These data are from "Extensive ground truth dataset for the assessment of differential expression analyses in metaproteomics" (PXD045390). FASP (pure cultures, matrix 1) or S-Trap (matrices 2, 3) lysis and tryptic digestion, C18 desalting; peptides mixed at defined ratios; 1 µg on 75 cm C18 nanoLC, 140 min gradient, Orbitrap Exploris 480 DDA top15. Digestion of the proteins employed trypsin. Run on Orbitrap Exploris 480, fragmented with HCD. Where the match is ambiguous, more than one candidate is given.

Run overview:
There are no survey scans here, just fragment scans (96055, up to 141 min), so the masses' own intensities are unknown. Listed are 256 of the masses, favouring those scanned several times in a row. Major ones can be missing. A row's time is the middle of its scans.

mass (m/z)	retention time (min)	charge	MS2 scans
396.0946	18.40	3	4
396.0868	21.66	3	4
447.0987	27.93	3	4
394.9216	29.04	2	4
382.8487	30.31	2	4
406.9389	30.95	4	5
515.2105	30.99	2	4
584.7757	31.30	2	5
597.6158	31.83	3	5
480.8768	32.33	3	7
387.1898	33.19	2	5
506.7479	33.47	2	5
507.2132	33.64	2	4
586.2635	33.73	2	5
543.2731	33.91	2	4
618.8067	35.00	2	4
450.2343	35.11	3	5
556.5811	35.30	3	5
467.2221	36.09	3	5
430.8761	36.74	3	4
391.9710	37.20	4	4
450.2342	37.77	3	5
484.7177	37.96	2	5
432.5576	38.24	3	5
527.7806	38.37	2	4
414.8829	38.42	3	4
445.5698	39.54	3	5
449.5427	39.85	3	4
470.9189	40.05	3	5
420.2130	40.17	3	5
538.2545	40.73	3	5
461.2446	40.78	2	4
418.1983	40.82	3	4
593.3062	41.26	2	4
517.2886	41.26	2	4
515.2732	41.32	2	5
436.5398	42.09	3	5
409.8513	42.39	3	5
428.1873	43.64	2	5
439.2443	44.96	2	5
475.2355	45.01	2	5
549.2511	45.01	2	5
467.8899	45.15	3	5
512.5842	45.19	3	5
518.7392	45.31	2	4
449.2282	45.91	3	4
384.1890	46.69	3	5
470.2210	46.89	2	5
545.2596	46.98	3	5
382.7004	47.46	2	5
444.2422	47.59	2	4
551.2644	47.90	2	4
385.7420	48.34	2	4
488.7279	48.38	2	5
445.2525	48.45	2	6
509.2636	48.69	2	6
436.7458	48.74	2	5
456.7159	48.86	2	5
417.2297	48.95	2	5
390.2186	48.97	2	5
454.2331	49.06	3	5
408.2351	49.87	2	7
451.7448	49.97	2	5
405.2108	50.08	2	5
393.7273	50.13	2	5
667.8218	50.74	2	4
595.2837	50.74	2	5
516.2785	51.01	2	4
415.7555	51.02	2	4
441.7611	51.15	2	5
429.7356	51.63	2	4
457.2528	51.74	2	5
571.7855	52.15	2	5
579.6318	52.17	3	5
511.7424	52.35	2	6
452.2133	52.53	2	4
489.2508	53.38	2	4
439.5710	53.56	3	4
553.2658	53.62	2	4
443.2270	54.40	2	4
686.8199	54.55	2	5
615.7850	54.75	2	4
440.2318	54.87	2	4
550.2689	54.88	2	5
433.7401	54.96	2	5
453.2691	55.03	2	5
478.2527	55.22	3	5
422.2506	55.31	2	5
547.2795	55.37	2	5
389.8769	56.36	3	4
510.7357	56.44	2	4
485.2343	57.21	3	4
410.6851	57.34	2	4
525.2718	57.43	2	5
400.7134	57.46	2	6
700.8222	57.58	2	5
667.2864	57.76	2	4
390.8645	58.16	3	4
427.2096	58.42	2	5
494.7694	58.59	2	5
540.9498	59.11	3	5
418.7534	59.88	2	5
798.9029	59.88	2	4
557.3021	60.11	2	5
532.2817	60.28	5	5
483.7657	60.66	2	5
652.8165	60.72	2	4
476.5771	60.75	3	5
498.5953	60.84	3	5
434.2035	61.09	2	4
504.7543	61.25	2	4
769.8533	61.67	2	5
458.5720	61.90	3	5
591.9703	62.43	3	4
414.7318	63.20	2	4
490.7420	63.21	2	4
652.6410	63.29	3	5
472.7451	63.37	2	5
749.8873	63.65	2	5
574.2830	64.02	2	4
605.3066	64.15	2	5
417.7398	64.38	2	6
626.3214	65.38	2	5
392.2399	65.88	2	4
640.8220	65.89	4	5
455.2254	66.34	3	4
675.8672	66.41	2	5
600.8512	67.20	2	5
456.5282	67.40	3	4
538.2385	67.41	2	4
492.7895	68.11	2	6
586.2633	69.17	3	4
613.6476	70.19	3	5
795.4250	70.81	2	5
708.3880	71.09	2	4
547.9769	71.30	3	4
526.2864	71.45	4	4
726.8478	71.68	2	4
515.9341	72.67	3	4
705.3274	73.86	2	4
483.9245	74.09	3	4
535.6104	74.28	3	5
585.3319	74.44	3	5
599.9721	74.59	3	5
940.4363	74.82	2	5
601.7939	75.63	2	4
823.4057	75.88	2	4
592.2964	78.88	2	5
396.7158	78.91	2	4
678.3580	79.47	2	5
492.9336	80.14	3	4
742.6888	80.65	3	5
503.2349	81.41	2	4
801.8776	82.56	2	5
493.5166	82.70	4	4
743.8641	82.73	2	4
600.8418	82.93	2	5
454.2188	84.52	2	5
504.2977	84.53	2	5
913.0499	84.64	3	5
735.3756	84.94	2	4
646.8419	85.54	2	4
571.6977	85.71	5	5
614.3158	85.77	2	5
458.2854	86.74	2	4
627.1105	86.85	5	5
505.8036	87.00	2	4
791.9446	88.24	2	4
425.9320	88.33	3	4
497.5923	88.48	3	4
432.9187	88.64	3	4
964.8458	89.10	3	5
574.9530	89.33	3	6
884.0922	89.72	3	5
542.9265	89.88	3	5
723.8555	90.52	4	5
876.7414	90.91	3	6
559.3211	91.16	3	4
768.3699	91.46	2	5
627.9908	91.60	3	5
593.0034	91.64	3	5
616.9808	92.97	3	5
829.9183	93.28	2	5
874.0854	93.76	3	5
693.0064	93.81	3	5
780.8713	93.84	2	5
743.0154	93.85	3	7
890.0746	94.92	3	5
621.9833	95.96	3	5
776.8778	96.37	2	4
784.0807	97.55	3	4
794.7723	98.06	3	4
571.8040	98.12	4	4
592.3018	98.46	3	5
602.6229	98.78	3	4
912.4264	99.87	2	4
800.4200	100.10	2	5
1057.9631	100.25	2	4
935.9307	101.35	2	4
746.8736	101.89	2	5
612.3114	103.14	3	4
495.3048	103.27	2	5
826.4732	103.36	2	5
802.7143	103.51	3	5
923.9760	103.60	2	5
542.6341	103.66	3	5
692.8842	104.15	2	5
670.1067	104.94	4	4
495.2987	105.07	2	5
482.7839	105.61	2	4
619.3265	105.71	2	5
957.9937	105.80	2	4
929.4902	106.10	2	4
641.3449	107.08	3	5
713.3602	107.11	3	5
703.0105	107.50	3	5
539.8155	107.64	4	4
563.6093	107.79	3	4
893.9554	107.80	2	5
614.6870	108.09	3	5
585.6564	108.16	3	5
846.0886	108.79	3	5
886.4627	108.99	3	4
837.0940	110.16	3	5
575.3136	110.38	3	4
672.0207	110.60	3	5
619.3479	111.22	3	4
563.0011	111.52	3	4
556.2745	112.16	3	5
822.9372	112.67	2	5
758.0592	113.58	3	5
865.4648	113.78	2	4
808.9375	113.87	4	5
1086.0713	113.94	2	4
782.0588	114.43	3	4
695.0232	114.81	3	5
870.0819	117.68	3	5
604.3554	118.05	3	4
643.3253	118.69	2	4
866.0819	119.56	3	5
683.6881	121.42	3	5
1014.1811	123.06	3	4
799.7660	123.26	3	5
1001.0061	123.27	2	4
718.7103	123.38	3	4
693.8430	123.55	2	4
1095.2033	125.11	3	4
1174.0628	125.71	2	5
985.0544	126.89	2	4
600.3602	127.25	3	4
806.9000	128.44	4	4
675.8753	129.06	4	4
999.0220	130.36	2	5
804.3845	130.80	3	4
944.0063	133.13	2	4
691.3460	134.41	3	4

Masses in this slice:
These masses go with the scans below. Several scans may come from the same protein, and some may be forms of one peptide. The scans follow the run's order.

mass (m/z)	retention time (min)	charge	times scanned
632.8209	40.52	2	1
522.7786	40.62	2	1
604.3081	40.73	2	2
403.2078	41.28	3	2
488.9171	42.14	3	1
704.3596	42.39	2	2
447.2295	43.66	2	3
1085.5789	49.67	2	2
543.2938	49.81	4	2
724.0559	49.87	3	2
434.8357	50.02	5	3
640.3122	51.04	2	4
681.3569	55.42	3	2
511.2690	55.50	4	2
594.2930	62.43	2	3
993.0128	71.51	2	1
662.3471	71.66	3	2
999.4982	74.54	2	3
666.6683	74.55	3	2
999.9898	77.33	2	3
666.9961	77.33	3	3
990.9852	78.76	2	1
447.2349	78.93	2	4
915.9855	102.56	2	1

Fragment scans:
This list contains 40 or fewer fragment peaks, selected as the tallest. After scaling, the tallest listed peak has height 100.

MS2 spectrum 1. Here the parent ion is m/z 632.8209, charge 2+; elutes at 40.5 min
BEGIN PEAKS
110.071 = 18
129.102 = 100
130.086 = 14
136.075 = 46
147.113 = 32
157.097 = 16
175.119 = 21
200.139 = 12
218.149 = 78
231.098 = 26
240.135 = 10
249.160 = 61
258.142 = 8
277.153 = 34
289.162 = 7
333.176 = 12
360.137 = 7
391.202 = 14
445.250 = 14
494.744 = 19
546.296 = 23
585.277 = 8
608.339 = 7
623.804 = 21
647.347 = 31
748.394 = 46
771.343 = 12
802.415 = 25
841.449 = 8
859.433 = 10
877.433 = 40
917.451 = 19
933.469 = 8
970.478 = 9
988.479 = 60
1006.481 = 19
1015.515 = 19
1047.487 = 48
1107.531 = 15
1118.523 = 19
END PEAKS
Explained peaks: 147.113 is y_1 +K, 218.149 is y_2 +A, 333.176 is y_3 +D, 608.339 is y_5 +FK, 802.415 is y_6 +H(cam), 917.451 is y_7 +D, 988.479 is y_8 +A, 494.744 is y_8(2+), 277.153 is b_2 +YL, 1047.487 is b_8, 1118.523 is b_9 +A, 129.102 is y_1-H2O, 130.086 is y_1-NH3, 200.139 is y_2-H2O, 970.478 is y_8-H2O, 249.160 is a_2, 585.277 is internal-DH(cam)FK, 110.071 is immonium H, 136.075 is immonium Y
Proposed sequence: YLADH(cam)FKDAK
Probability correct: 0.85

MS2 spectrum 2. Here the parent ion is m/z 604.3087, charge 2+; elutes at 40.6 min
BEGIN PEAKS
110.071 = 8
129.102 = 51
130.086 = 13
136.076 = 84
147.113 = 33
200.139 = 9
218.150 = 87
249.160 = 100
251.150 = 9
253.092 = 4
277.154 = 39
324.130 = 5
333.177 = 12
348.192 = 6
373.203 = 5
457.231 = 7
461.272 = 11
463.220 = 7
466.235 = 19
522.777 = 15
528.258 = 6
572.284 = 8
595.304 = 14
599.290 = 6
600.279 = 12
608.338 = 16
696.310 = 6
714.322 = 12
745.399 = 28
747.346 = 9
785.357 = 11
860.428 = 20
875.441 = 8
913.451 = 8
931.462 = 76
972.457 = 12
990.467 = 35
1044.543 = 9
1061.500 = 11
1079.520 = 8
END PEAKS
Compared with scan 1, the neutral mass is about 57.02 Da lighter. Recurring here: that scan's b_2, y_1, y_2, y_3 and y_5. Shifted by that mass: scan 1's b_8 to 990.467, b_9 to 1061.500, y_6 to 745.399, y_7 to 860.428, y_8 to 931.462.
Explained peaks: 147.113 is y_1 +K, 218.150 is y_2 +A, 333.177 is y_3 +D, 461.272 is y_4 +K, 608.338 is y_5 +F, 745.399 is y_6 +H, 373.203 is y_6(2+), 860.428 is y_7 +D, 931.462 is y_8 +A, 466.235 is y_8(2+), 1044.543 is y_9 +L, 522.777 is y_9(2+), 277.154 is b_2 +YL, 348.192 is b_3 +A, 463.220 is b_4 +D, 600.279 is b_5 +H, 747.346 is b_6 +F, 875.441 is b_7 +K, 990.467 is b_8 +D, 1061.500 is b_9 +A, 129.102 is y_1-H2O, 130.086 is y_1-NH3, 200.139 is y_2-H2O, 913.451 is y_8-H2O, 457.231 is y_8-H2O(2+), 972.457 is b_8-H2O, 249.160 is a_2, 572.284 is a_5, 595.304 is parent-H2O(2+), 253.092 is internal-DH, 324.130 is internal-ADH, 528.258 is internal-DHFK, 110.071 is immonium H, 136.076 is immonium Y
Proposed sequence: YLADHFKDAK
Probability correct: 0.99

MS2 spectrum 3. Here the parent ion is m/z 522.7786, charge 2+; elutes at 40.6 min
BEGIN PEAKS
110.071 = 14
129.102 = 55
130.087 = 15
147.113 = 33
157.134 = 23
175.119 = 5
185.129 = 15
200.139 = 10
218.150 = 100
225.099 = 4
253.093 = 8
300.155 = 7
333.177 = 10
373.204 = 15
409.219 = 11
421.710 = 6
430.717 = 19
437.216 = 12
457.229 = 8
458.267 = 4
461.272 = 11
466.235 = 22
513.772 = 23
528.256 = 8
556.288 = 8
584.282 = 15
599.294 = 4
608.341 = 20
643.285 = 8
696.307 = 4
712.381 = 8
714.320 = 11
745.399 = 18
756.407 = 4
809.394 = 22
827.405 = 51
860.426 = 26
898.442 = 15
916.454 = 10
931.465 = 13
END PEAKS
Relative to scan 2, the neutral mass is about 163.06 Da lighter. The peaks in common include scan 2's y_3, y_4, y_5, y_6, y_6(2+), y_7, y_8 and y_8(2+). Shifted by that mass: that scan's b_3 to 185.129 (b_2 here), b_4 to 300.155 (b_3 here), b_5 to 437.216 (b_4 here), b_6 to 584.282 (b_5 here), b_7 to 712.381 (b_6 here).
Explained peaks: 147.113 is y_1 +K, 218.150 is y_2 +A, 333.177 is y_3 +D, 461.272 is y_4 +K, 608.341 is y_5 +F, 745.399 is y_6 +H, 373.204 is y_6(2+), 860.426 is y_7 +D, 430.717 is y_7(2+), 931.465 is y_8 +A, 466.235 is y_8(2+), 185.129 is b_2 +LA, 300.155 is b_3 +D, 437.216 is b_4 +H, 584.282 is b_5 +F, 712.381 is b_6 +K, 827.405 is b_7 +D, 898.442 is b_8 +A, 129.102 is y_1-H2O, 130.087 is y_1-NH3, 200.139 is y_2-H2O, 421.710 is y_7-H2O(2+), 457.229 is y_8-H2O(2+), 809.394 is b_7-H2O, 157.134 is a_2, 409.219 is a_4, 556.288 is a_5, 513.772 is parent-H2O(2+), 225.099 is internal-DH-CO, 253.093 is internal-DH, 528.256 is internal-DHFK, 110.071 is immonium H
Proposed sequence: LADHFKDAK
Probability correct: 0.99

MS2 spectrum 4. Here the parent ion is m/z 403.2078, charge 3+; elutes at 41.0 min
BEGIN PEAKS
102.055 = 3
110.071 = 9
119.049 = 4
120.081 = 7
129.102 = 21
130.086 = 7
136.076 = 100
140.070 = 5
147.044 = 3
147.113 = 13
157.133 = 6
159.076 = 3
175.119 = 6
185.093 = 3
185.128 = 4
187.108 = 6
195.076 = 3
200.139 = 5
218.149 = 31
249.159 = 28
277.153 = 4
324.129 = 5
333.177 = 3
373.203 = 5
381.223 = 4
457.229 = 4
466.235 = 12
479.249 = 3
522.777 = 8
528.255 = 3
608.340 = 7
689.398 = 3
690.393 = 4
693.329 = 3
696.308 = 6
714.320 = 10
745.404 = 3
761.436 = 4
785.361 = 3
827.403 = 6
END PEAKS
The same neutral mass as scan 2, at another charge and at about the same time. Shared peaks include that scan's y_1, y_2, y_3, y_5, y_6, y_6(2+), y_8(2+) and y_9(2+).
Explained peaks: 147.113 is y_1 +K, 218.149 is y_2 +A, 333.177 is y_3 +D, 608.340 is y_5 +FK, 745.404 is y_6 +H, 373.203 is y_6(2+), 466.235 is y_8(2+) +AD, 522.777 is y_9(2+) +L, 277.153 is b_2 +YL, 129.102 is y_1-H2O, 130.086 is y_1-NH3, 200.139 is y_2-H2O, 457.229 is y_8-H2O(2+), 249.159 is a_2, 157.133 is internal-LA-CO, 185.128 is internal-LA, 324.129 is internal-ADH, 528.255 is internal-DHFK, 110.071 is immonium H, 120.081 is immonium F, 136.076 is immonium Y
Proposed sequence: YLADHFKDAK
Probability correct: 0.99

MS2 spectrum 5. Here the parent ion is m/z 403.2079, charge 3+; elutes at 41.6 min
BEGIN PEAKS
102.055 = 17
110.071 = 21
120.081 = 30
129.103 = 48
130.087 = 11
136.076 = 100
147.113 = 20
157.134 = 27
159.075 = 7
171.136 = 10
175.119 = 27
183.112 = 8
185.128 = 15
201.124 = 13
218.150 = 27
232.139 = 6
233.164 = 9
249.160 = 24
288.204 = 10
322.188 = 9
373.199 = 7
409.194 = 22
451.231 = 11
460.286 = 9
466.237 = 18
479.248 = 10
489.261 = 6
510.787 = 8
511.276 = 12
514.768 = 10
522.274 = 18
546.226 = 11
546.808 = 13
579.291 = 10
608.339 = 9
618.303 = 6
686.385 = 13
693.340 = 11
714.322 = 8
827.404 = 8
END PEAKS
Same precursor as scan 4. Recurring here: scan 4's y_1, y_2, y_5, y_6(2+) and y_8(2+).
Explained peaks: 147.113 is y_1 +K, 218.150 is y_2 +A, 608.339 is y_5 +FKD, 373.199 is y_6(2+) +H, 466.237 is y_8(2+) +AD, 129.103 is y_1-H2O, 130.087 is y_1-NH3, 201.124 is y_2-NH3, 249.160 is a_2, 157.134 is internal-LA-CO, 185.128 is internal-LA, 110.071 is immonium H, 120.081 is immonium F, 136.076 is immonium Y
Proposed sequence: YLADHFKDAK
Probability correct: 0.99
Apparently also in the isolation window: RHDIPETLAR, charge 3, m/z 403.22; its peaks: 175.119 is y_1, 409.194 is b_3, 460.286 is y_4, 522.274 is b_4, 686.385 is y_6

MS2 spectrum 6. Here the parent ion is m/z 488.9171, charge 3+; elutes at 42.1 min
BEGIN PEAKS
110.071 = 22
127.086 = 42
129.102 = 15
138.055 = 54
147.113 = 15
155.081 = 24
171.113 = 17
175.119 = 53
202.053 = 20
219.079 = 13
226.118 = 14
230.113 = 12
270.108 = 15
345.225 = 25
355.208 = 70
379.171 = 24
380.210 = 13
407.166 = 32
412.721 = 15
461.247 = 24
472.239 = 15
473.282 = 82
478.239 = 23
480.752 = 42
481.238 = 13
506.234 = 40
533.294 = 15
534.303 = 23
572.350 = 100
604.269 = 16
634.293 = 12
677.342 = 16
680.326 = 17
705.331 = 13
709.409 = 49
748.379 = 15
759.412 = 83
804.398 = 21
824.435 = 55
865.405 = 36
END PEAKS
Explained peaks: 147.113 is y_1 +K, 677.342 is y_5, 748.379 is y_6 +A, 604.269 is b_6, 129.102 is y_1-H2O, 171.113 is a_2
Proposed sequence: TPYGQGLADETK(cam)K
Probability correct: 0.35

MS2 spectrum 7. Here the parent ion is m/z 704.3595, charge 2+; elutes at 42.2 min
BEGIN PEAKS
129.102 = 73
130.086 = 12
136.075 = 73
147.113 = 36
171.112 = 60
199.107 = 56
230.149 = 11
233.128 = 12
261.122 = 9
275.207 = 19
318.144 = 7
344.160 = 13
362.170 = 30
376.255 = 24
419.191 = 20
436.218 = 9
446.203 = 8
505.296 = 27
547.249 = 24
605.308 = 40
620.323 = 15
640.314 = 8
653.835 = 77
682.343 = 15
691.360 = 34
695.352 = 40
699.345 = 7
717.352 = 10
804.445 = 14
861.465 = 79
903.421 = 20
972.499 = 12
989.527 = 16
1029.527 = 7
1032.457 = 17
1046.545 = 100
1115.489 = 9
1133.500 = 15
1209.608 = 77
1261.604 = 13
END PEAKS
Explained peaks: 147.113 is y_1 +K, 275.207 is y_2 +K, 376.255 is y_3 +T, 505.296 is y_4 +E, 620.323 is y_5 +D, 691.360 is y_6 +A, 804.445 is y_7 +L, 861.465 is y_8 +G, 989.527 is y_9 +Q, 1046.545 is y_10 +G, 1209.608 is y_11 +Y, 605.308 is y_11(2+), 653.835 is y_12(2+) +P, 199.107 is b_2 +TP, 362.170 is b_3 +Y, 419.191 is b_4 +G, 547.249 is b_5 +Q, 717.352 is b_7 +GL, 903.421 is b_9 +AD, 1032.457 is b_10 +E, 1133.500 is b_11 +T, 1261.604 is b_12 +K, 129.102 is y_1-H2O, 130.086 is y_1-NH3, 972.499 is y_9-NH3, 1029.527 is y_10-NH3, 344.160 is b_3-H2O, 699.345 is b_7-H2O, 1115.489 is b_11-H2O, 171.112 is a_2, 695.352 is parent-H2O(2+), 230.149 is internal-TK, 233.128 is internal-PY-CO, 261.122 is internal-PY, 318.144 is internal-PYG, 446.203 is internal-PYGQ, 136.075 is immonium Y
Proposed sequence: TPYGQGLADETKK
Probability correct: 0.99

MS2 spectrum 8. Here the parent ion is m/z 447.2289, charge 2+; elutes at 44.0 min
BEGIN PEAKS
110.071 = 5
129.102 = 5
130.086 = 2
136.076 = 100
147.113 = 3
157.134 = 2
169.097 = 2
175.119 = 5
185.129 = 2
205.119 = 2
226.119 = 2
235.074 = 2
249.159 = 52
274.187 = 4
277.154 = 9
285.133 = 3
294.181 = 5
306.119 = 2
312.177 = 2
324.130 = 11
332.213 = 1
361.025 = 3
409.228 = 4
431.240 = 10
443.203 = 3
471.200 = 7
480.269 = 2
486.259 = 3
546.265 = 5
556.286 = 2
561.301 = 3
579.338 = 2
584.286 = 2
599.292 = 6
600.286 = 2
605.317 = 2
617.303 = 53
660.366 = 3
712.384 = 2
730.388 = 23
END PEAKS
Relative to scan 4, the neutral mass is about 314.16 Da lighter. Shared peaks include that scan's b_2 and y_1. Shifted by that mass: that scan's y_5 to 294.181 (y_2 here), y_6 to 431.240 (y_3 here).
Explained peaks: 147.113 is y_1 +K, 294.181 is y_2 +F, 431.240 is y_3 +H, 546.265 is y_4 +D, 617.303 is y_5 +A, 730.388 is y_6 +L, 277.154 is b_2 +YL, 129.102 is y_1-H2O, 130.086 is y_1-NH3, 599.292 is y_5-H2O, 712.384 is y_6-H2O, 249.159 is a_2, 157.134 is internal-LA-CO, 185.129 is internal-LA, 285.133 is internal-HF, 324.130 is internal-ADH, 471.200 is internal-ADHF, 110.071 is immonium H, 136.076 is immonium Y
Proposed sequence: YLADHFK
Probability correct: 0.99

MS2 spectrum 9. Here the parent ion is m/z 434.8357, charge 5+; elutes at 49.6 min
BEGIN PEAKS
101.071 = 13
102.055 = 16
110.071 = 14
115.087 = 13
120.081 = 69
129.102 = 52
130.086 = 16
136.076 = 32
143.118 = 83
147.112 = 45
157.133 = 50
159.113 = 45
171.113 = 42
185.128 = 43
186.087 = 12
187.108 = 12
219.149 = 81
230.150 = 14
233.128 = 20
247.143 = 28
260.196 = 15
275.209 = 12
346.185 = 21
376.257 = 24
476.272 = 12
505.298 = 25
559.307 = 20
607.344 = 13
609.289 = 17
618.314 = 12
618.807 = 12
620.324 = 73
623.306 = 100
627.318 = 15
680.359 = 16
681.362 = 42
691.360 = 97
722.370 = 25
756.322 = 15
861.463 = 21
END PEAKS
Compared with scan 7, the neutral mass is about 762.44 Da heavier. The peaks in common include that scan's y_1, y_2, y_3, y_4, y_5, y_6 and y_8.
Explained peaks: 147.112 is y_1 +K, 275.209 is y_2 +K, 376.257 is y_3 +T, 505.298 is y_4 +E, 620.324 is y_5 +D, 691.360 is y_6 +A, 346.185 is y_6(2+), 861.463 is y_8 +GL, 185.128 is b_2 +IA, 129.102 is y_1-H2O, 130.086 is y_1-NH3, 157.133 is a_2, 101.071 is immonium Q, 102.055 is immonium E, 110.071 is immonium H, 136.076 is immonium Y
Proposed sequence: IAVVHDKTPYGQGLADETKK
Probability correct: 0.90

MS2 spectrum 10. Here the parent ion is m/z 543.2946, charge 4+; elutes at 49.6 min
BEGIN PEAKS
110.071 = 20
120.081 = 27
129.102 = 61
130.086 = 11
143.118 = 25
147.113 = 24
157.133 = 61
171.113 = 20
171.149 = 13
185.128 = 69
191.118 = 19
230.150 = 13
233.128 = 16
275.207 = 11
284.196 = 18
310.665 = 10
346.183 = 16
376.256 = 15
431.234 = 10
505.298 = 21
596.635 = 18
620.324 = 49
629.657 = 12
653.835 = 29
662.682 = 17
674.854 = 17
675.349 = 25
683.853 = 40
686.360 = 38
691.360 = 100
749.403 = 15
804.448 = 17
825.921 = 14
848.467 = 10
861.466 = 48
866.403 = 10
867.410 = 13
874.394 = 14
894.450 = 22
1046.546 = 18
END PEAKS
Same neutral mass as scan 9, at another charge and at about the same time. Recurring here: that scan's y_1, y_2, y_3, y_4, y_5, y_6, y_6(2+) and y_8.
Explained peaks: 147.113 is y_1 +K, 275.207 is y_2 +K, 376.256 is y_3 +T, 505.298 is y_4 +E, 620.324 is y_5 +D, 310.665 is y_5(2+), 691.360 is y_6 +A, 346.183 is y_6(2+), 804.448 is y_7 +L, 861.466 is y_8 +G, 431.234 is y_8(2+), 1046.546 is y_10 +GQ, 653.835 is y_12(2+) +PY, 825.921 is y_15(2+) +DKT, 894.450 is y_16(2+) +H, 596.635 is y_16(3+), 629.657 is y_17(3+) +V, 662.682 is y_18(3+) +V, 686.360 is y_19(3+) +A, 185.128 is b_2 +IA, 284.196 is b_3 +V, 683.853 is b_13(2+), 675.349 is b_19(3+), 129.102 is y_1-H2O, 130.086 is y_1-NH3, 674.854 is b_13-H2O(2+), 157.133 is a_2, 143.118 is internal-AV-CO, 171.113 is internal-AV, 230.150 is internal-KT, 110.071 is immonium H
Proposed sequence: IAVVHDKTPYGQGLADETKK
Probability correct: 0.99

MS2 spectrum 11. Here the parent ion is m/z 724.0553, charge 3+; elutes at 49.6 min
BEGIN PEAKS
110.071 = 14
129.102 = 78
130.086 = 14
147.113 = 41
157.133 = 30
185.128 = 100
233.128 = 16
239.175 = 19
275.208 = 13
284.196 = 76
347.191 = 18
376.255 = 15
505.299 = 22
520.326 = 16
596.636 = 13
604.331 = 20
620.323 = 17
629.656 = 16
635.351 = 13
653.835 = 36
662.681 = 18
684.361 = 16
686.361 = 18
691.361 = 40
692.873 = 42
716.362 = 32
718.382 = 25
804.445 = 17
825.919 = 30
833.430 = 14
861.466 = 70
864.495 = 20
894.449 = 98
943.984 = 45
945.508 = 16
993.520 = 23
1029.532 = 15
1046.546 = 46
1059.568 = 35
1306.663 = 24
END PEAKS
The same neutral mass as scan 9, in a different charge state and at about the same time. Shared peaks include that scan's b_2, y_1, y_2, y_3, y_4, y_5, y_6 and y_8.
Explained peaks: 147.113 is y_1 +K, 275.208 is y_2 +K, 376.255 is y_3 +T, 505.299 is y_4 +E, 620.323 is y_5 +D, 691.361 is y_6 +A, 804.445 is y_7 +L, 861.466 is y_8 +G, 1046.546 is y_10 +GQ, 1306.663 is y_12 +PY, 653.835 is y_12(2+), 825.919 is y_15(2+) +DKT, 894.449 is y_16(2+) +H, 943.984 is y_17(2+) +V, 629.656 is y_17(3+), 993.520 is y_18(2+) +V, 662.681 is y_18(3+), 686.361 is y_19(3+) +A, 185.128 is b_2 +IA, 284.196 is b_3 +V, 520.326 is b_5 +VH, 635.351 is b_6 +D, 864.495 is b_8 +KT, 833.430 is b_16(2+), 129.102 is y_1-H2O, 130.086 is y_1-NH3, 157.133 is a_2, 718.382 is parent-NH3(3+), 110.071 is immonium H
Proposed sequence: IAVVHDKTPYGQGLADETKK
Probability correct: 0.99

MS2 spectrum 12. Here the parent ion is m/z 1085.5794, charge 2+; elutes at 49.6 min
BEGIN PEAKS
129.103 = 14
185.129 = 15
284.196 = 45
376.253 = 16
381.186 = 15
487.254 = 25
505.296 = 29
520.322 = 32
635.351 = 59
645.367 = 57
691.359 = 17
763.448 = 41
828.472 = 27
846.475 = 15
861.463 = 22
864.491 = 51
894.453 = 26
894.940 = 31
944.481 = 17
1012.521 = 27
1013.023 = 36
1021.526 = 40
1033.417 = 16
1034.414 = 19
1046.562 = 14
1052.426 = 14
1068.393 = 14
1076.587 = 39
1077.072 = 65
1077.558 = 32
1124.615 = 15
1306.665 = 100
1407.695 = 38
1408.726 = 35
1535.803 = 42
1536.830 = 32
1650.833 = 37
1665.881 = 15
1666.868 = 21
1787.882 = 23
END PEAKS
Same neutral mass as scan 11, at another charge and at about the same time. The peaks in common include that scan's b_8, y_3, y_4, y_6, y_8, y_10, y_12 and y_16(2+).
Explained peaks: 376.253 is y_3 +TKK, 505.296 is y_4 +E, 691.359 is y_6 +AD, 861.463 is y_8 +GL, 1046.562 is y_10 +GQ, 1306.665 is y_12 +PY, 1407.695 is y_13 +T, 1535.803 is y_14 +K, 1650.833 is y_15 +D, 1787.882 is y_16 +H, 894.453 is y_16(2+), 185.129 is b_2 +IA, 284.196 is b_3 +V, 520.322 is b_5 +VH, 635.351 is b_6 +D, 763.448 is b_7 +K, 864.491 is b_8 +T, 1124.615 is b_10 +PY, 1665.881 is b_16, 1012.521 is b_19(2+) +ETK, 129.103 is y_1-H2O, 846.475 is b_8-H2O, 1076.587 is parent-H2O(2+), 1077.072 is parent-NH3(2+), 381.186 is internal-HDK, 1013.023 is b_19(2+) iso1
Proposed sequence: IAVVHDKTPYGQGLADETKK
Probability correct: 0.99

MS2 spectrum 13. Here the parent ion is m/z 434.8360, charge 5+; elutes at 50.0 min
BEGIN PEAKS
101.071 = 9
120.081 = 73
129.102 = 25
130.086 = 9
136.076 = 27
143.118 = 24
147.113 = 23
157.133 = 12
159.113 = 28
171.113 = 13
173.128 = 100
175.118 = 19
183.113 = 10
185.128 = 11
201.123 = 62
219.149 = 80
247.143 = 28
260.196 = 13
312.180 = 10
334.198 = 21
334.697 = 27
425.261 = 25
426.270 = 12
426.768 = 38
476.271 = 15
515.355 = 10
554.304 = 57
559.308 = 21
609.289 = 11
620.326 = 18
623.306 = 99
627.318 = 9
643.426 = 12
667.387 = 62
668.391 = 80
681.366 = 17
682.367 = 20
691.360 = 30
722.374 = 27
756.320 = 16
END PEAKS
The same neutral mass as scan 11, in a different charge state and at about the same time. The peaks in common include that scan's b_2, y_1, y_5 and y_6.
Explained peaks: 147.113 is y_1 +K, 620.326 is y_5, 691.360 is y_6 +A, 185.128 is b_2 +IA, 129.102 is y_1-H2O, 130.086 is y_1-NH3, 554.304 is b_10-NH3(2+), 157.133 is a_2, 101.071 is immonium Q, 136.076 is immonium Y
Proposed sequence: IAVVHDKTPYGQGLADETKK
Probability correct: 0.60

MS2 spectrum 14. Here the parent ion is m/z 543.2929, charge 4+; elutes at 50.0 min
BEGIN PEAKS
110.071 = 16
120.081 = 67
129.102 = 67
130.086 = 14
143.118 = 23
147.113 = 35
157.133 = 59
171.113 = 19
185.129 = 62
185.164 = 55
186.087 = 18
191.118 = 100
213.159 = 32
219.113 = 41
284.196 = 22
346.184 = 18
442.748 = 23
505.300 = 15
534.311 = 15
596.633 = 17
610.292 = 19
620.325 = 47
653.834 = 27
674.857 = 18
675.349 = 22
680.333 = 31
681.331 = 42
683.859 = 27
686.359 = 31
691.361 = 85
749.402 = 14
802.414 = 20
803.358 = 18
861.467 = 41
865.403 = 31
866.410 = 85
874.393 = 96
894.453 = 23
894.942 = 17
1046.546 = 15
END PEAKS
Same neutral mass as scan 9, in a different charge state and at about the same time. The peaks in common include scan 9's b_2, y_1, y_4, y_5, y_6, y_6(2+) and y_8.
Explained peaks: 147.113 is y_1 +K, 505.300 is y_4 +ETK, 620.325 is y_5 +D, 691.361 is y_6 +A, 346.184 is y_6(2+), 861.467 is y_8 +GL, 1046.546 is y_10 +GQ, 653.834 is y_12(2+) +PY, 894.453 is y_16(2+), 596.633 is y_16(3+), 686.359 is y_19(3+) +AVV, 185.129 is b_2 +IA, 284.196 is b_3 +V, 683.859 is b_13(2+), 675.349 is b_19(3+), 129.102 is y_1-H2O, 130.086 is y_1-NH3, 674.857 is b_13-H2O(2+), 157.133 is a_2, 143.118 is internal-AV-CO, 171.113 is internal-AV, 186.087 is internal-GQ, 110.071 is immonium H
Proposed sequence: IAVVHDKTPYGQGLADETKK
Probability correct: 0.99

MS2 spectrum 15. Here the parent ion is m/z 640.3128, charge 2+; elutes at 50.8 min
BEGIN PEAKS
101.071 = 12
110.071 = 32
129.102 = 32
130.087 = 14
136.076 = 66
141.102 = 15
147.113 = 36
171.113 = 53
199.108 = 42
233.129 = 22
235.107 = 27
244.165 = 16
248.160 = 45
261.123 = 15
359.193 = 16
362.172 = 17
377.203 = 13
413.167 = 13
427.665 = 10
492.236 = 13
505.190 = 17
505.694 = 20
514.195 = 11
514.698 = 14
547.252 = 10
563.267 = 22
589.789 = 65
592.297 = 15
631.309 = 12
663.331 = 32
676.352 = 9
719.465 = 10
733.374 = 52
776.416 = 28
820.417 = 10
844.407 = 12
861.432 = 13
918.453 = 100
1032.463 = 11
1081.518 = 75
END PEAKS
Against scan 7, the neutral mass is about 128.09 Da lighter. The peaks in common include that scan's b_2, b_3, b_5, b_10 and y_1. Moved by the same mass: scan 7's y_3 to 248.160 (y_2 here), y_4 to 377.203 (y_3 here), y_5 to 492.236 (y_4 here), y_6 to 563.267 (y_5 here), y_7 to 676.352 (y_6 here).
Explained peaks: 147.113 is y_1 +K, 248.160 is y_2 +T, 377.203 is y_3 +E, 492.236 is y_4 +D, 563.267 is y_5 +A, 676.352 is y_6 +L, 733.374 is y_7 +G, 861.432 is y_8 +Q, 918.453 is y_9 +G, 1081.518 is y_10 +Y, 589.789 is y_11(2+) +P, 199.108 is b_2 +TP, 362.172 is b_3 +Y, 547.252 is b_5 +GQ, 1032.463 is b_10, 129.102 is y_1-H2O, 130.087 is y_1-NH3, 359.193 is y_3-H2O, 844.407 is y_8-NH3, 171.113 is a_2, 631.309 is parent-H2O(2+), 233.129 is internal-PY-CO, 261.123 is internal-PY, 101.071 is immonium Q, 136.076 is immonium Y
Proposed sequence: TPYGQGLADETK
Probability correct: 0.99

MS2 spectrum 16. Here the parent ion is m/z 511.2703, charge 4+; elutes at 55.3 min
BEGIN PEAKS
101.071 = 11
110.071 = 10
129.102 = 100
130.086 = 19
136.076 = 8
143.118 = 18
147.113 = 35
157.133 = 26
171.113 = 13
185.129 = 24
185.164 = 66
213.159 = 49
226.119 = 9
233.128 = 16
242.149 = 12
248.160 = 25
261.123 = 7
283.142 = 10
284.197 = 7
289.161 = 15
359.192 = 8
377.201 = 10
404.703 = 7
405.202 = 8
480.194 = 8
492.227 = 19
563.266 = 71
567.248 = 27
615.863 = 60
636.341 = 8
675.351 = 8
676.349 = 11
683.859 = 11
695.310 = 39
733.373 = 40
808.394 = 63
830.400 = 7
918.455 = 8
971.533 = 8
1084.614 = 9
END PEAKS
Compared with scan 9, this peptide measures about 128.09 Da lighter. The peaks in common include scan 9's b_2 and y_1. Shifted by that mass: scan 9's y_3 to 248.160 (y_2 here), y_4 to 377.201 (y_3 here), y_5 to 492.227 (y_4 here), y_6 to 563.266 (y_5 here), y_8 to 733.373 (y_7 here).
Explained peaks: 147.113 is y_1 +K, 248.160 is y_2 +T, 377.201 is y_3 +E, 492.227 is y_4 +D, 563.266 is y_5 +A, 676.349 is y_6 +L, 733.373 is y_7 +G, 918.455 is y_9 +GQ, 830.400 is y_15(2+), 185.129 is b_2 +IA, 284.197 is b_3 +V, 683.859 is b_13(2+), 129.102 is y_1-H2O, 130.086 is y_1-NH3, 359.192 is y_3-H2O, 675.351 is b_13-NH3(2+), 157.133 is a_2, 242.149 is internal-GLA, 101.071 is immonium Q, 110.071 is immonium H, 136.076 is immonium Y
Proposed sequence: IAVVHDKTPYGQGLADETK
Probability correct: 0.99

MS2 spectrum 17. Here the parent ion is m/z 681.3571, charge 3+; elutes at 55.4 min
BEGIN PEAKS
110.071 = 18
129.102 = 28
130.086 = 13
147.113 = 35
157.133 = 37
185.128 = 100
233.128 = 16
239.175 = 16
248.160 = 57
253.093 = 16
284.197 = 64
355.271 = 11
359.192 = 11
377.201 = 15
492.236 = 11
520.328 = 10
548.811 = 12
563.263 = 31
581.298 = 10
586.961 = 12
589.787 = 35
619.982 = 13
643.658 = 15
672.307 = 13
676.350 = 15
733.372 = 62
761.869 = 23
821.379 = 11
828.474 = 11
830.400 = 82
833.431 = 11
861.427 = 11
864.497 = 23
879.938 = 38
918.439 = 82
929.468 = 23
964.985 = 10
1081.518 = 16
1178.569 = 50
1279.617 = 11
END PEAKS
The same neutral mass as scan 16, in a different charge state and at about the same time. Recurring here: scan 16's y_2, y_3, y_4, y_5, y_6, y_7, y_9 and y_15(2+).
Explained peaks: 147.113 is y_1 +K, 248.160 is y_2 +T, 377.201 is y_3 +E, 492.236 is y_4 +D, 563.263 is y_5 +A, 676.350 is y_6 +L, 733.372 is y_7 +G, 861.427 is y_8 +Q, 918.439 is y_9 +G, 1081.518 is y_10 +Y, 1178.569 is y_11 +P, 589.787 is y_11(2+), 1279.617 is y_12 +T, 761.869 is y_14(2+) +DK, 830.400 is y_15(2+) +H, 879.938 is y_16(2+) +V, 586.961 is y_16(3+), 929.468 is y_17(2+) +V, 619.982 is y_17(3+), 964.985 is y_18(2+) +A, 643.658 is y_18(3+), 185.128 is b_2 +IA, 284.197 is b_3 +V, 520.328 is b_5 +VH, 864.497 is b_8 +DKT, 833.431 is b_16(2+), 129.102 is y_1-H2O, 130.086 is y_1-NH3, 359.192 is y_3-H2O, 157.133 is a_2, 253.093 is internal-HD, 110.071 is immonium H
Proposed sequence: IAVVHDKTPYGQGLADETK
Probability correct: 0.99

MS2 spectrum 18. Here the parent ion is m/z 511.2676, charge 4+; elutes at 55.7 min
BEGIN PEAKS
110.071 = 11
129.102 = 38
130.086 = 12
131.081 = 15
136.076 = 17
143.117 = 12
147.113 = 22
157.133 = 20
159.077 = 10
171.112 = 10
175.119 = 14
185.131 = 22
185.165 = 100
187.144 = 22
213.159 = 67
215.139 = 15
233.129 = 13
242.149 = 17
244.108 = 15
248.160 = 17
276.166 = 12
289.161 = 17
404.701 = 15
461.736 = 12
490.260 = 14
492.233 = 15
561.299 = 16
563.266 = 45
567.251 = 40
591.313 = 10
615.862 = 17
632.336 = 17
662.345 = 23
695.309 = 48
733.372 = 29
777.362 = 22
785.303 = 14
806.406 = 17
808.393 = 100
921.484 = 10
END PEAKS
The same neutral mass as scan 17, in a different charge state and at about the same time. The peaks in common include that scan's b_2, y_1, y_2, y_4, y_5 and y_7.
Explained peaks: 147.113 is y_1 +K, 248.160 is y_2 +T, 492.233 is y_4 +DE, 563.266 is y_5 +A, 733.372 is y_7 +GL, 185.131 is b_2 +IA, 591.313 is b_11(2+), 129.102 is y_1-H2O, 130.086 is y_1-NH3, 157.133 is a_2, 242.149 is internal-GLA, 110.071 is immonium H, 136.076 is immonium Y
Proposed sequence: IAVVHDKTPYGQGLADETK
Probability correct: 0.90
Apparently also in the isolation window: VIIQYDNR, charge 2, m/z 510.78; its peaks: 175.119 is y_1, 213.159 is b_2, 289.161 is y_2, 567.251 is y_4, 695.309 is y_5, 808.393 is y_6, 921.484 is y_7

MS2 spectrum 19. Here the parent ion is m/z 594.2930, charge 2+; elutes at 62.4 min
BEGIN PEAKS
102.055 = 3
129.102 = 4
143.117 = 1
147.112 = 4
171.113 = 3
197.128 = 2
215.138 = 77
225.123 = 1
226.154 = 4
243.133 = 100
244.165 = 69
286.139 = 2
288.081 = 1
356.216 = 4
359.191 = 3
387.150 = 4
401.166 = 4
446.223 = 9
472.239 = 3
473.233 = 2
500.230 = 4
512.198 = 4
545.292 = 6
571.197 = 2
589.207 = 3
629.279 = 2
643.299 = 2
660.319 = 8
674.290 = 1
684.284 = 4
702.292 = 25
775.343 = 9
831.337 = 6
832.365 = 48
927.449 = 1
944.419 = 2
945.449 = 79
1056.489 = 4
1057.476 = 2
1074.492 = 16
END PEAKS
Explained peaks: 147.112 is y_1 +K, 244.165 is y_2 +P, 359.191 is y_3 +D, 446.223 is y_4 +S, 545.292 is y_5 +V, 660.319 is y_6 +D, 775.343 is y_7 +D, 832.365 is y_8 +G, 945.449 is y_9 +L, 473.233 is y_9(2+), 1074.492 is y_10 +E, 243.133 is b_2 +IE, 356.216 is b_3 +L, 944.419 is b_9, 129.102 is y_1-H2O, 226.154 is y_2-H2O, 1056.489 is y_10-H2O, 225.123 is b_2-H2O, 215.138 is a_2, 143.117 is internal-LG-CO, 171.113 is internal-LG, 286.139 is internal-LGD, 288.081 is internal-GDD, 387.150 is internal-GDDV, 401.166 is internal-LGDD, 102.055 is immonium E
Proposed sequence: IELGDDVSDPK
Probability correct: 0.50
Also possible: LELGDDVSDPK, 0.50

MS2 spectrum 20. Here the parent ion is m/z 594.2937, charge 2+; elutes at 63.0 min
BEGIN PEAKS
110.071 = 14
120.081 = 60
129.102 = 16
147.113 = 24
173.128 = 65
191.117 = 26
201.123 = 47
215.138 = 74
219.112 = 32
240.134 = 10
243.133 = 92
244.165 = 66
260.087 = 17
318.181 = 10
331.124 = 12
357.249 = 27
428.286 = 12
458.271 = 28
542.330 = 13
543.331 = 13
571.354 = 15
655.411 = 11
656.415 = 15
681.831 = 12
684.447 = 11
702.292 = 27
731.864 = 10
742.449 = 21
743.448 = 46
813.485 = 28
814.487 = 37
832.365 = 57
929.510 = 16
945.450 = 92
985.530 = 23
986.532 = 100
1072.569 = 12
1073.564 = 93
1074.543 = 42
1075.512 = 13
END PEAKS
Explained peaks: 147.113 is y_1 +K, 244.165 is y_2 +P, 832.365 is y_8, 945.450 is y_9 +L, 243.133 is b_2 +IE, 129.102 is y_1-H2O, 215.138 is a_2
Proposed sequence: IELGDDVSDPK
Probability correct: 0.45
Also possible: LELGDDVSDPK, 0.45
Apparently also in the isolation window: LSGDASLNAPIK, charge 2, m/z 593.33; its peaks: 201.123 is b_2, 357.249 is y_3, 428.286 is y_4, 542.330 is y_5, 655.411 is y_6, 742.449 is y_7, 813.485 is y_8, 985.530 is y_10

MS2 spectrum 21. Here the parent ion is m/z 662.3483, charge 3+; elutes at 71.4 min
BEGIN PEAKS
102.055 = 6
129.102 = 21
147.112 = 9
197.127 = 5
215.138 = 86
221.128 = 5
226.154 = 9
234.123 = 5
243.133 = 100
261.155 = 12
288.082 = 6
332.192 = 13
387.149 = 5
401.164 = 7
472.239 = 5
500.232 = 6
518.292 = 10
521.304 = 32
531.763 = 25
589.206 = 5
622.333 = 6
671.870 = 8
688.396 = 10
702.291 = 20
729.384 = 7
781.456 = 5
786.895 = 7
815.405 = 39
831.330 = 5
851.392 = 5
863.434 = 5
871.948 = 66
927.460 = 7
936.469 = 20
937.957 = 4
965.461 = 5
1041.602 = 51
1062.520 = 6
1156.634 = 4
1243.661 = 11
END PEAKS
Explained peaks: 147.112 is y_1 +K, 261.155 is y_2 +N, 332.192 is y_3 +A, 518.292 is y_5 +SV, 688.396 is y_7 +GI, 1041.602 is y_10 +PKQ, 521.304 is y_10(2+), 1156.634 is y_11 +D, 1243.661 is y_12 +S, 622.333 is y_12(2+), 671.870 is y_13(2+) +V, 729.384 is y_14(2+) +D, 786.895 is y_15(2+) +D, 815.405 is y_16(2+) +G, 871.948 is y_17(2+) +L, 936.469 is y_18(2+) +E, 243.133 is b_2 +IE, 129.102 is y_1-H2O, 863.434 is y_17-NH3(2+), 927.460 is y_18-H2O(2+), 215.138 is a_2, 226.154 is internal-PK, 288.082 is internal-GDD, 387.149 is internal-GDDV, 401.164 is internal-LGDD, 102.055 is immonium E
Proposed sequence: IELGDDVSDPKQGISVANK
Probability correct: 0.50
Also possible: LELGDDVSDPKQGISVANK, 0.50

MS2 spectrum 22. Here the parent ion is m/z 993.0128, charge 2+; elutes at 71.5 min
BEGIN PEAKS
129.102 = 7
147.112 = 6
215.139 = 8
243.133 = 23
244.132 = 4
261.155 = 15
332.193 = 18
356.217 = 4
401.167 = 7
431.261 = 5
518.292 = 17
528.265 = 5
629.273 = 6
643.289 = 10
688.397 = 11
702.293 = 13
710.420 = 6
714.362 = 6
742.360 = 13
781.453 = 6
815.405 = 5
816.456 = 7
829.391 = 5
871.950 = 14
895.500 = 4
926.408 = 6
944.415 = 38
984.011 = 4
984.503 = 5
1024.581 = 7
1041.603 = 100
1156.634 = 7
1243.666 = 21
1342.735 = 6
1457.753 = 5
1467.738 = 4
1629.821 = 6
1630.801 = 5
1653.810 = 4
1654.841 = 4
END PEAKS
Explained peaks: 147.112 is y_1 +K, 261.155 is y_2 +N, 332.193 is y_3 +A, 431.261 is y_4 +V, 518.292 is y_5 +S, 688.397 is y_7 +GI, 816.456 is y_8 +Q, 1041.603 is y_10 +PK, 1156.634 is y_11 +D, 1243.666 is y_12 +S, 1342.735 is y_13 +V, 1457.753 is y_14 +D, 1629.821 is y_16 +GD, 815.405 is y_16(2+), 871.950 is y_17(2+) +L, 243.133 is b_2 +IE, 356.217 is b_3 +L, 528.265 is b_5 +GD, 643.289 is b_6 +D, 742.360 is b_7 +V, 829.391 is b_8 +S, 944.415 is b_9 +D, 1467.738 is b_14, 129.102 is y_1-H2O, 244.132 is y_2-NH3, 1024.581 is y_10-NH3, 926.408 is b_9-H2O, 215.139 is a_2, 714.362 is a_7, 984.011 is parent-H2O(2+), 984.503 is parent-NH3(2+), 401.167 is internal-LGDD
Proposed sequence: IELGDDVSDPKQGISVANK
Probability correct: 0.50
Also possible: LELGDDVSDPKQGISVANK, 0.50

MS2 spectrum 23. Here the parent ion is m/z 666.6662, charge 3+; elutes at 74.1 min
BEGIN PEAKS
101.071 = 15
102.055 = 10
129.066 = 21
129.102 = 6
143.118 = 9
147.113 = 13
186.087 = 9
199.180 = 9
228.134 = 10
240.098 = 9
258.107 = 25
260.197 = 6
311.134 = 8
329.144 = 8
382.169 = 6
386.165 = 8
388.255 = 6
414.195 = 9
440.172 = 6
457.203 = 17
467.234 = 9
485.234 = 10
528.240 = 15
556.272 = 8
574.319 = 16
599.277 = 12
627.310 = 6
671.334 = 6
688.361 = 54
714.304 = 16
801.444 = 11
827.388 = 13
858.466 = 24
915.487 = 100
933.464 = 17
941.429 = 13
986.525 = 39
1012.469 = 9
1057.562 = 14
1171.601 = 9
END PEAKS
Explained peaks: 147.113 is y_1 +K, 260.197 is y_2 +I, 388.255 is y_3 +Q, 574.319 is y_5 +GE, 688.361 is y_6 +N, 801.444 is y_7 +I, 858.466 is y_8 +G, 915.487 is y_9 +G, 986.525 is y_10 +A, 1057.562 is y_11 +A, 1171.601 is y_12 +N, 129.066 is b_2 +GA, 258.107 is b_3 +E, 386.165 is b_4 +Q, 457.203 is b_5 +A, 528.240 is b_6 +A, 599.277 is b_7 +A, 714.304 is b_8 +D, 827.388 is b_9 +I, 941.429 is b_10 +N, 1012.469 is b_11 +A, 129.102 is y_1-H2O, 671.334 is y_6-NH3, 240.098 is b_3-H2O, 440.172 is b_5-NH3, 101.071 is a_2, 186.087 is internal-NA, 228.134 is internal-IN, 311.134 is internal-AEQ-H2O, 329.144 is internal-AEQ, 414.195 is internal-ADIN, 102.055 is immonium E
Proposed sequence: GAEQAAADINAAGGINGEQIK
Probability correct: 0.99

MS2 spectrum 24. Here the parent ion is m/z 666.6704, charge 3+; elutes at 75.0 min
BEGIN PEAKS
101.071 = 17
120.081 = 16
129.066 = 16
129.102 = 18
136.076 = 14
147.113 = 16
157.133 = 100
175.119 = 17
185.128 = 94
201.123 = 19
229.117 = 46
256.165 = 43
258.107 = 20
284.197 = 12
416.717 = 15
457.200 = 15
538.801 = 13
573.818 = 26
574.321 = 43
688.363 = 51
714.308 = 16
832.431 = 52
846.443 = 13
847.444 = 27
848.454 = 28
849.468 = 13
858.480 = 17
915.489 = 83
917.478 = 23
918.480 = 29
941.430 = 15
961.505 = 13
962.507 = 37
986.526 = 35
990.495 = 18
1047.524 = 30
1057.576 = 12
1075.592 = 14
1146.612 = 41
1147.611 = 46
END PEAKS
The same precursor as scan 23. Recurring here: scan 23's b_10, y_1, y_5, y_6, y_8, y_9, y_10 and y_11.
Explained peaks: 147.113 is y_1 +K, 574.321 is y_5, 688.363 is y_6 +N, 858.480 is y_8 +GI, 915.489 is y_9 +G, 986.526 is y_10 +A, 1057.576 is y_11 +A, 129.066 is b_2 +GA, 258.107 is b_3 +E, 457.200 is b_5 +QA, 714.308 is b_8 +AAD, 941.430 is b_10 +IN, 129.102 is y_1-H2O, 101.071 is a_2
Proposed sequence: GAEQAAADINAAGGINGEQIK
Probability correct: 0.99

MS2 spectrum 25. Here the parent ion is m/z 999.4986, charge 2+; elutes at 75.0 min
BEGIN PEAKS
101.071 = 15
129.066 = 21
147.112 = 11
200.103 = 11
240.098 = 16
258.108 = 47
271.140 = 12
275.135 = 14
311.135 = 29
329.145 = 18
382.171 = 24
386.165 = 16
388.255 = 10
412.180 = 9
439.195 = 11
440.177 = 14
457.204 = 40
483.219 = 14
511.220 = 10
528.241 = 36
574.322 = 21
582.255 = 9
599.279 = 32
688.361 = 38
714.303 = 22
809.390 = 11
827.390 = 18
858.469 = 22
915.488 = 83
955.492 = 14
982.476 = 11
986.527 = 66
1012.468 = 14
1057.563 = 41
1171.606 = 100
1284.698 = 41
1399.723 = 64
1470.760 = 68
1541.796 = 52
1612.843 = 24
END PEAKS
The same neutral mass as scan 23, at another charge. Recurring here: scan 23's y_3, y_5, y_6, y_8, y_9, y_10, y_11 and y_12.
Explained peaks: 147.112 is y_1 +K, 388.255 is y_3 +QI, 574.322 is y_5 +GE, 688.361 is y_6 +N, 858.469 is y_8 +GI, 915.488 is y_9 +G, 986.527 is y_10 +A, 1057.563 is y_11 +A, 1171.606 is y_12 +N, 1284.698 is y_13 +I, 1399.723 is y_14 +D, 1470.760 is y_15 +A, 1541.796 is y_16 +A, 1612.843 is y_17 +A, 129.066 is b_2 +GA, 258.108 is b_3 +E, 386.165 is b_4 +Q, 457.204 is b_5 +A, 528.241 is b_6 +A, 599.279 is b_7 +A, 714.303 is b_8 +D, 827.390 is b_9 +I, 1012.468 is b_11 +NA, 240.098 is b_3-H2O, 439.195 is b_5-H2O, 440.177 is b_5-NH3, 511.220 is b_6-NH3, 582.255 is b_7-NH3, 101.071 is a_2, 200.103 is internal-QA, 271.140 is internal-QAA, 311.135 is internal-AEQ-H2O, 329.145 is internal-AEQ
Proposed sequence: GAEQAAADINAAGGINGEQIK
Probability correct: 0.99

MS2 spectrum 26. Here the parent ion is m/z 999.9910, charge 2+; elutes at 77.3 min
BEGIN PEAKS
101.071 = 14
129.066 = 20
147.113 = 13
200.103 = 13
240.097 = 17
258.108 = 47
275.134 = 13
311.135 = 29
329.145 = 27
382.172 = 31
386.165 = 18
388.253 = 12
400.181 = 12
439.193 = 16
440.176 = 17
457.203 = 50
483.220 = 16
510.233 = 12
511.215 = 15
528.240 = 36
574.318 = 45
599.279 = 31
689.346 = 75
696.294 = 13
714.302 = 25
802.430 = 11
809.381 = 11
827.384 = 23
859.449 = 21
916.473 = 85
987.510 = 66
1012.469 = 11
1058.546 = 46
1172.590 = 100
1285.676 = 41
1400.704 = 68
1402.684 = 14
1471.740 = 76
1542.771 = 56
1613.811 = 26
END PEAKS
Compared with scan 24, this peptide measures about 0.98 Da heavier. The peaks in common include scan 24's b_2, b_3, b_5, b_8, y_1 and y_5. Moved by the same mass: scan 24's y_6 to 689.346, y_8 to 859.449, y_9 to 916.473, y_10 to 987.510, y_11 to 1058.546.
Explained peaks: 147.113 is y_1 +K, 388.253 is y_3 +QI, 574.318 is y_5 +GE, 689.346 is y_6 +N(deam), 802.430 is y_7 +I, 859.449 is y_8 +G, 916.473 is y_9 +G, 987.510 is y_10 +A, 1058.546 is y_11 +A, 1172.590 is y_12 +N, 1285.676 is y_13 +I, 1400.704 is y_14 +D, 1471.740 is y_15 +A, 1542.771 is y_16 +A, 1613.811 is y_17 +A, 129.066 is b_2 +GA, 258.108 is b_3 +E, 386.165 is b_4 +Q, 457.203 is b_5 +A, 528.240 is b_6 +A, 599.279 is b_7 +A, 714.302 is b_8 +D, 827.384 is b_9 +I, 1012.469 is b_11 +NA, 240.097 is b_3-H2O, 439.193 is b_5-H2O, 440.176 is b_5-NH3, 510.233 is b_6-H2O, 511.215 is b_6-NH3, 696.294 is b_8-H2O, 809.381 is b_9-H2O, 101.071 is a_2, 200.103 is internal-QA, 311.135 is internal-AEQ-H2O, 329.145 is internal-AEQ, 400.181 is internal-AEQA
Proposed sequence: GAEQAAADINAAGGIN(deam)GEQIK
Probability correct: 0.99

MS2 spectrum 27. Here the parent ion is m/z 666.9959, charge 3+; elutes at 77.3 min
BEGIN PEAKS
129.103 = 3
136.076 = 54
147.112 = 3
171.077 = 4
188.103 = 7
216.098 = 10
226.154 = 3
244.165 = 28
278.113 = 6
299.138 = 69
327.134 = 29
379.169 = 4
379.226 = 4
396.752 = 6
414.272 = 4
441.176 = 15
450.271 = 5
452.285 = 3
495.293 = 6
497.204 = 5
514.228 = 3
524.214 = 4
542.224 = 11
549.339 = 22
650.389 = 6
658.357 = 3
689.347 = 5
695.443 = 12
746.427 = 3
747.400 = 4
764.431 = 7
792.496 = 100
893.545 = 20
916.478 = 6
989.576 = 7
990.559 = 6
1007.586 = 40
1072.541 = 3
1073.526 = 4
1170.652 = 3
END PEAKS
Explained peaks: no ion series assigned
Proposed sequence: no peptide assigned

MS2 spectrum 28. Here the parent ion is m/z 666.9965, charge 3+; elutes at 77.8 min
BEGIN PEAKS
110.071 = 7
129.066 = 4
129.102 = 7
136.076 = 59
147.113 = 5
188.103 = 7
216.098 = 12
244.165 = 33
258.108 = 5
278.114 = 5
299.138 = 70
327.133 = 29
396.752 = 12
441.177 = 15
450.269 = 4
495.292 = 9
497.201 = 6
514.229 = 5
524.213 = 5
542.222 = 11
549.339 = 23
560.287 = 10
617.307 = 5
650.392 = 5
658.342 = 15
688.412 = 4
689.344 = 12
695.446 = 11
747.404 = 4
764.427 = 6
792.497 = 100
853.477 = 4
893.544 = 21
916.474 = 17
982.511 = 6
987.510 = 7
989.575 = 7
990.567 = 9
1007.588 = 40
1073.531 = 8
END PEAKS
Same neutral mass as scan 26, in a different charge state and at about the same time. Recurring here: that scan's b_2, b_3, y_1, y_6, y_9 and y_10.
Explained peaks: 147.113 is y_1 +K, 689.344 is y_6, 916.474 is y_9 +GGI, 987.510 is y_10 +A, 129.066 is b_2 +GA, 258.108 is b_3 +E, 129.102 is y_1-H2O
Proposed sequence: GAEQAAADINAAGGIN(deam)GEQIK
Probability correct: 0.85

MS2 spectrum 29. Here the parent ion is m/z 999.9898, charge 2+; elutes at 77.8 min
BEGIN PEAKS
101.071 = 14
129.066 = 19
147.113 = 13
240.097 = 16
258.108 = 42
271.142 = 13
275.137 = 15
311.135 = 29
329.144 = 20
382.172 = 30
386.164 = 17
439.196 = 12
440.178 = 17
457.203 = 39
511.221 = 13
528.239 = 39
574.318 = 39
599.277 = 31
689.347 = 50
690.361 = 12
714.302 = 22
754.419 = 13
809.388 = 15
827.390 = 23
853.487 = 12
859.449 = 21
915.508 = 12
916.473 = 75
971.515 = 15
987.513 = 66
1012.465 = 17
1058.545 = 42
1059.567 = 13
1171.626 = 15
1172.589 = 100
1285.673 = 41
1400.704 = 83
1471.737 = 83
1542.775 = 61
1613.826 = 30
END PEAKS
Same precursor as scan 26 and at about the same time. The peaks in common include that scan's y_10, y_11, y_12, y_13, y_14, y_15, y_16 and y_17.
Explained peaks: 147.113 is y_1 +K, 574.318 is y_5, 689.347 is y_6 +N(deam), 859.449 is y_8 +GI, 916.473 is y_9 +G, 987.513 is y_10 +A, 1058.545 is y_11 +A, 1172.589 is y_12 +N, 1285.673 is y_13 +I, 1400.704 is y_14 +D, 1471.737 is y_15 +A, 1542.775 is y_16 +A, 1613.826 is y_17 +A, 129.066 is b_2 +GA, 258.108 is b_3 +E, 386.164 is b_4 +Q, 457.203 is b_5 +A, 528.239 is b_6 +A, 599.277 is b_7 +A, 714.302 is b_8 +D, 827.390 is b_9 +I, 1012.465 is b_11 +NA, 240.097 is b_3-H2O, 439.196 is b_5-H2O, 440.178 is b_5-NH3, 511.221 is b_6-NH3, 809.388 is b_9-H2O, 101.071 is a_2, 271.142 is internal-QAA, 311.135 is internal-AEQ-H2O, 329.144 is internal-AEQ
Proposed sequence: GAEQAAADINAAGGIN(deam)GEQIK
Probability correct: 0.99

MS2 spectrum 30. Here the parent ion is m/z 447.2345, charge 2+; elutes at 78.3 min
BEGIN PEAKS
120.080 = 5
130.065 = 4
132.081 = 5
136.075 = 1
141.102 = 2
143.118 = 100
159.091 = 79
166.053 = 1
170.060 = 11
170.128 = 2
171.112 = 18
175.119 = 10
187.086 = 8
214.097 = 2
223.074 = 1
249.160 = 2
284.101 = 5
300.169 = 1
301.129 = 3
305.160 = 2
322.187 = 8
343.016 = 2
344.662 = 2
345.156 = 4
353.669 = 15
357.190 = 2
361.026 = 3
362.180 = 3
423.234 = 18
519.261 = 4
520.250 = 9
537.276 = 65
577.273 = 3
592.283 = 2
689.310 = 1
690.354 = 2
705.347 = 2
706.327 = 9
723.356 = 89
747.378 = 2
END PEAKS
Explained peaks: 175.119 is y_1 +R, 322.187 is y_2 +F, 423.234 is y_3 +T, 537.276 is y_4 +N, 723.356 is y_5 +W, 362.180 is y_5(2+), 171.112 is b_2 +GL, 357.190 is b_3 +W, 305.160 is y_2-NH3, 519.261 is y_4-H2O, 520.250 is y_4-NH3, 705.347 is y_5-H2O, 706.327 is y_5-NH3, 353.669 is y_5-NH3(2+), 143.118 is a_2, 300.169 is internal-LW, 301.129 is internal-WN, 120.080 is immonium F, 159.091 is immonium W
Proposed sequence: GLWNTFR
Probability correct: 0.98

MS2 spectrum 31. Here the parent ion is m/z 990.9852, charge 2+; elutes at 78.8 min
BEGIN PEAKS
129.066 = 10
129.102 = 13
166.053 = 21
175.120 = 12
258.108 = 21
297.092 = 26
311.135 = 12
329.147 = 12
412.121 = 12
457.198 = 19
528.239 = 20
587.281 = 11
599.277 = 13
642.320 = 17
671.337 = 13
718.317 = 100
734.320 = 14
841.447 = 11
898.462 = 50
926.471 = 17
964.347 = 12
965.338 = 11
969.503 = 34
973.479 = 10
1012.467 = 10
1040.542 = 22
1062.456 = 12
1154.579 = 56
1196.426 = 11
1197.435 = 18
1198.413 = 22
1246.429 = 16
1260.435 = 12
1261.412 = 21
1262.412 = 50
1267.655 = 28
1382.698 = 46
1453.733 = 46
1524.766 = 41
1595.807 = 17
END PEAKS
Compared with scan 23, the neutral mass is about 17.02 Da lighter. Recurring here: scan 23's b_2, b_3, b_5, b_6, b_7 and b_11. Moved by the same mass: that scan's y_6 to 671.337, y_8 to 841.447, y_9 to 898.462, y_10 to 969.503, y_11 to 1040.542.
Explained peaks: 671.337 is y_6, 841.447 is y_8 +GI, 898.462 is y_9 +G, 969.503 is y_10 +A, 1040.542 is y_11 +A, 1154.579 is y_12 +N, 1267.655 is y_13 +I, 1382.698 is y_14 +D, 1453.733 is y_15 +A, 1524.766 is y_16 +A, 1595.807 is y_17 +A, 129.066 is b_2 +GA, 258.108 is b_3 +E, 457.198 is b_5 +QA, 528.239 is b_6 +A, 599.277 is b_7 +A, 1012.467 is b_11, 129.102 is y_1-H2O, 311.135 is internal-AEQ-H2O, 329.147 is internal-AEQ
Proposed sequence: GAEQAAADINAAGGIN(-nh3)GEQIK
Probability correct: 0.50
Also possible: GAEQAAADINAAGGINGEQ(-nh3)IK, 0.20

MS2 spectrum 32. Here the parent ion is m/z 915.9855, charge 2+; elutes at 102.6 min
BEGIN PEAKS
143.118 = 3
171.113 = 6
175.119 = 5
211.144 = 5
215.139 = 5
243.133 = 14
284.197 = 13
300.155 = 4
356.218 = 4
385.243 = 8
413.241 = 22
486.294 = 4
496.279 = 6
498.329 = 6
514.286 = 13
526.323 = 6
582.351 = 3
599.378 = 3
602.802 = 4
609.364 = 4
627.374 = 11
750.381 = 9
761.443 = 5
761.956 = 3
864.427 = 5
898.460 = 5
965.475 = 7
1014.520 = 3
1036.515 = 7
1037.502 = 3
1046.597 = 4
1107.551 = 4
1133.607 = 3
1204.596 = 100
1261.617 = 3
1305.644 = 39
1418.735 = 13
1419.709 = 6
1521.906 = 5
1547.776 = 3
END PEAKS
Explained peaks: 175.119 is y_1 +R, 750.381 is y_6, 864.427 is y_7 +N, 965.475 is y_8 +T, 1036.515 is y_9 +A, 1107.551 is y_10 +A, 1204.596 is y_11 +P, 602.802 is y_11(2+), 1305.644 is y_12 +T, 1418.735 is y_13 +I, 1547.776 is y_14 +E, 171.113 is b_2 +GI, 284.197 is b_3 +L, 413.241 is b_4 +E, 526.323 is b_5 +I, 627.374 is b_6 +T, 609.364 is b_6-H2O, 143.118 is a_2, 385.243 is a_4, 498.329 is a_5, 599.378 is a_6, 215.139 is internal-IT, 243.133 is internal-LE, 356.218 is internal-ILE
Proposed sequence: GILEITPAATNPTFTER
Probability correct: 0.99

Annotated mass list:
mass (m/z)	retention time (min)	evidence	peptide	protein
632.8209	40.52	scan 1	YLADH(cam)FKDAK	BraC
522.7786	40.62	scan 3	LADHFKDAK	BraC
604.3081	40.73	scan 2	YLADHFKDAK	BraC
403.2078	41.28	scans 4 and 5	YLADHFKDAK	BraC
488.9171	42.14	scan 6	TPYGQGLADETK(cam)K (only a guess)	BraC, if the peptide is right
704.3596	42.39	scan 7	TPYGQGLADETKK	BraC
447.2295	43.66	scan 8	YLADHFK	BraC
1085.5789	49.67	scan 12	IAVVHDKTPYGQGLADETKK	BraC
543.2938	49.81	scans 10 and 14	IAVVHDKTPYGQGLADETKK	BraC
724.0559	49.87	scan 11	IAVVHDKTPYGQGLADETKK	BraC
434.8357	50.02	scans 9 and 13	IAVVHDKTPYGQGLADETKK	BraC
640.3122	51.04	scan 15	TPYGQGLADETK	BraC
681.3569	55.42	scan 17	IAVVHDKTPYGQGLADETK	BraC
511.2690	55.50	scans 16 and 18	IAVVHDKTPYGQGLADETK	BraC
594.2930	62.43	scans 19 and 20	IELGDDVSDPK (I or L uncertain)	BraC
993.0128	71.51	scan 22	IELGDDVSDPKQGISVANK (I or L uncertain)	BraC
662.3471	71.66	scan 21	IELGDDVSDPKQGISVANK (I or L uncertain)	BraC
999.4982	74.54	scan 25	GAEQAAADINAAGGINGEQIK	BraC
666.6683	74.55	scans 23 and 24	GAEQAAADINAAGGINGEQIK	BraC
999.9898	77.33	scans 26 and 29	GAEQAAADINAAGGIN(deam)GEQIK	BraC
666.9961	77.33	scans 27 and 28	GAEQAAADINAAGGIN(deam)GEQIK	BraC
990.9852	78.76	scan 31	GAEQAAADINAAGGIN(-nh3)GEQIK (uncertain)	BraC, if the peptide is right
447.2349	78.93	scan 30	GLWNTFR	BraC
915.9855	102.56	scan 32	GILEITPAATNPTFTER	BraC

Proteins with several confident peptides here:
- Scans 1, 2, 3, 4, 5, 7, 8, 9, 10, 11, 12, 14, 15, 16, 17, 18, 19, 20, 21, 22, 23, 24, 25, 26, 28, 29, 30 and 32: 12 peptides of Solute-binding component of a broad range amino acid ABC transporter (BraC, Q1MCU5, Rhizobium johnstonii). These scans cover residues 47-86, 115-138 and 153-182 of its 373 residues. Scans 6, 13 and 31 may belong here too.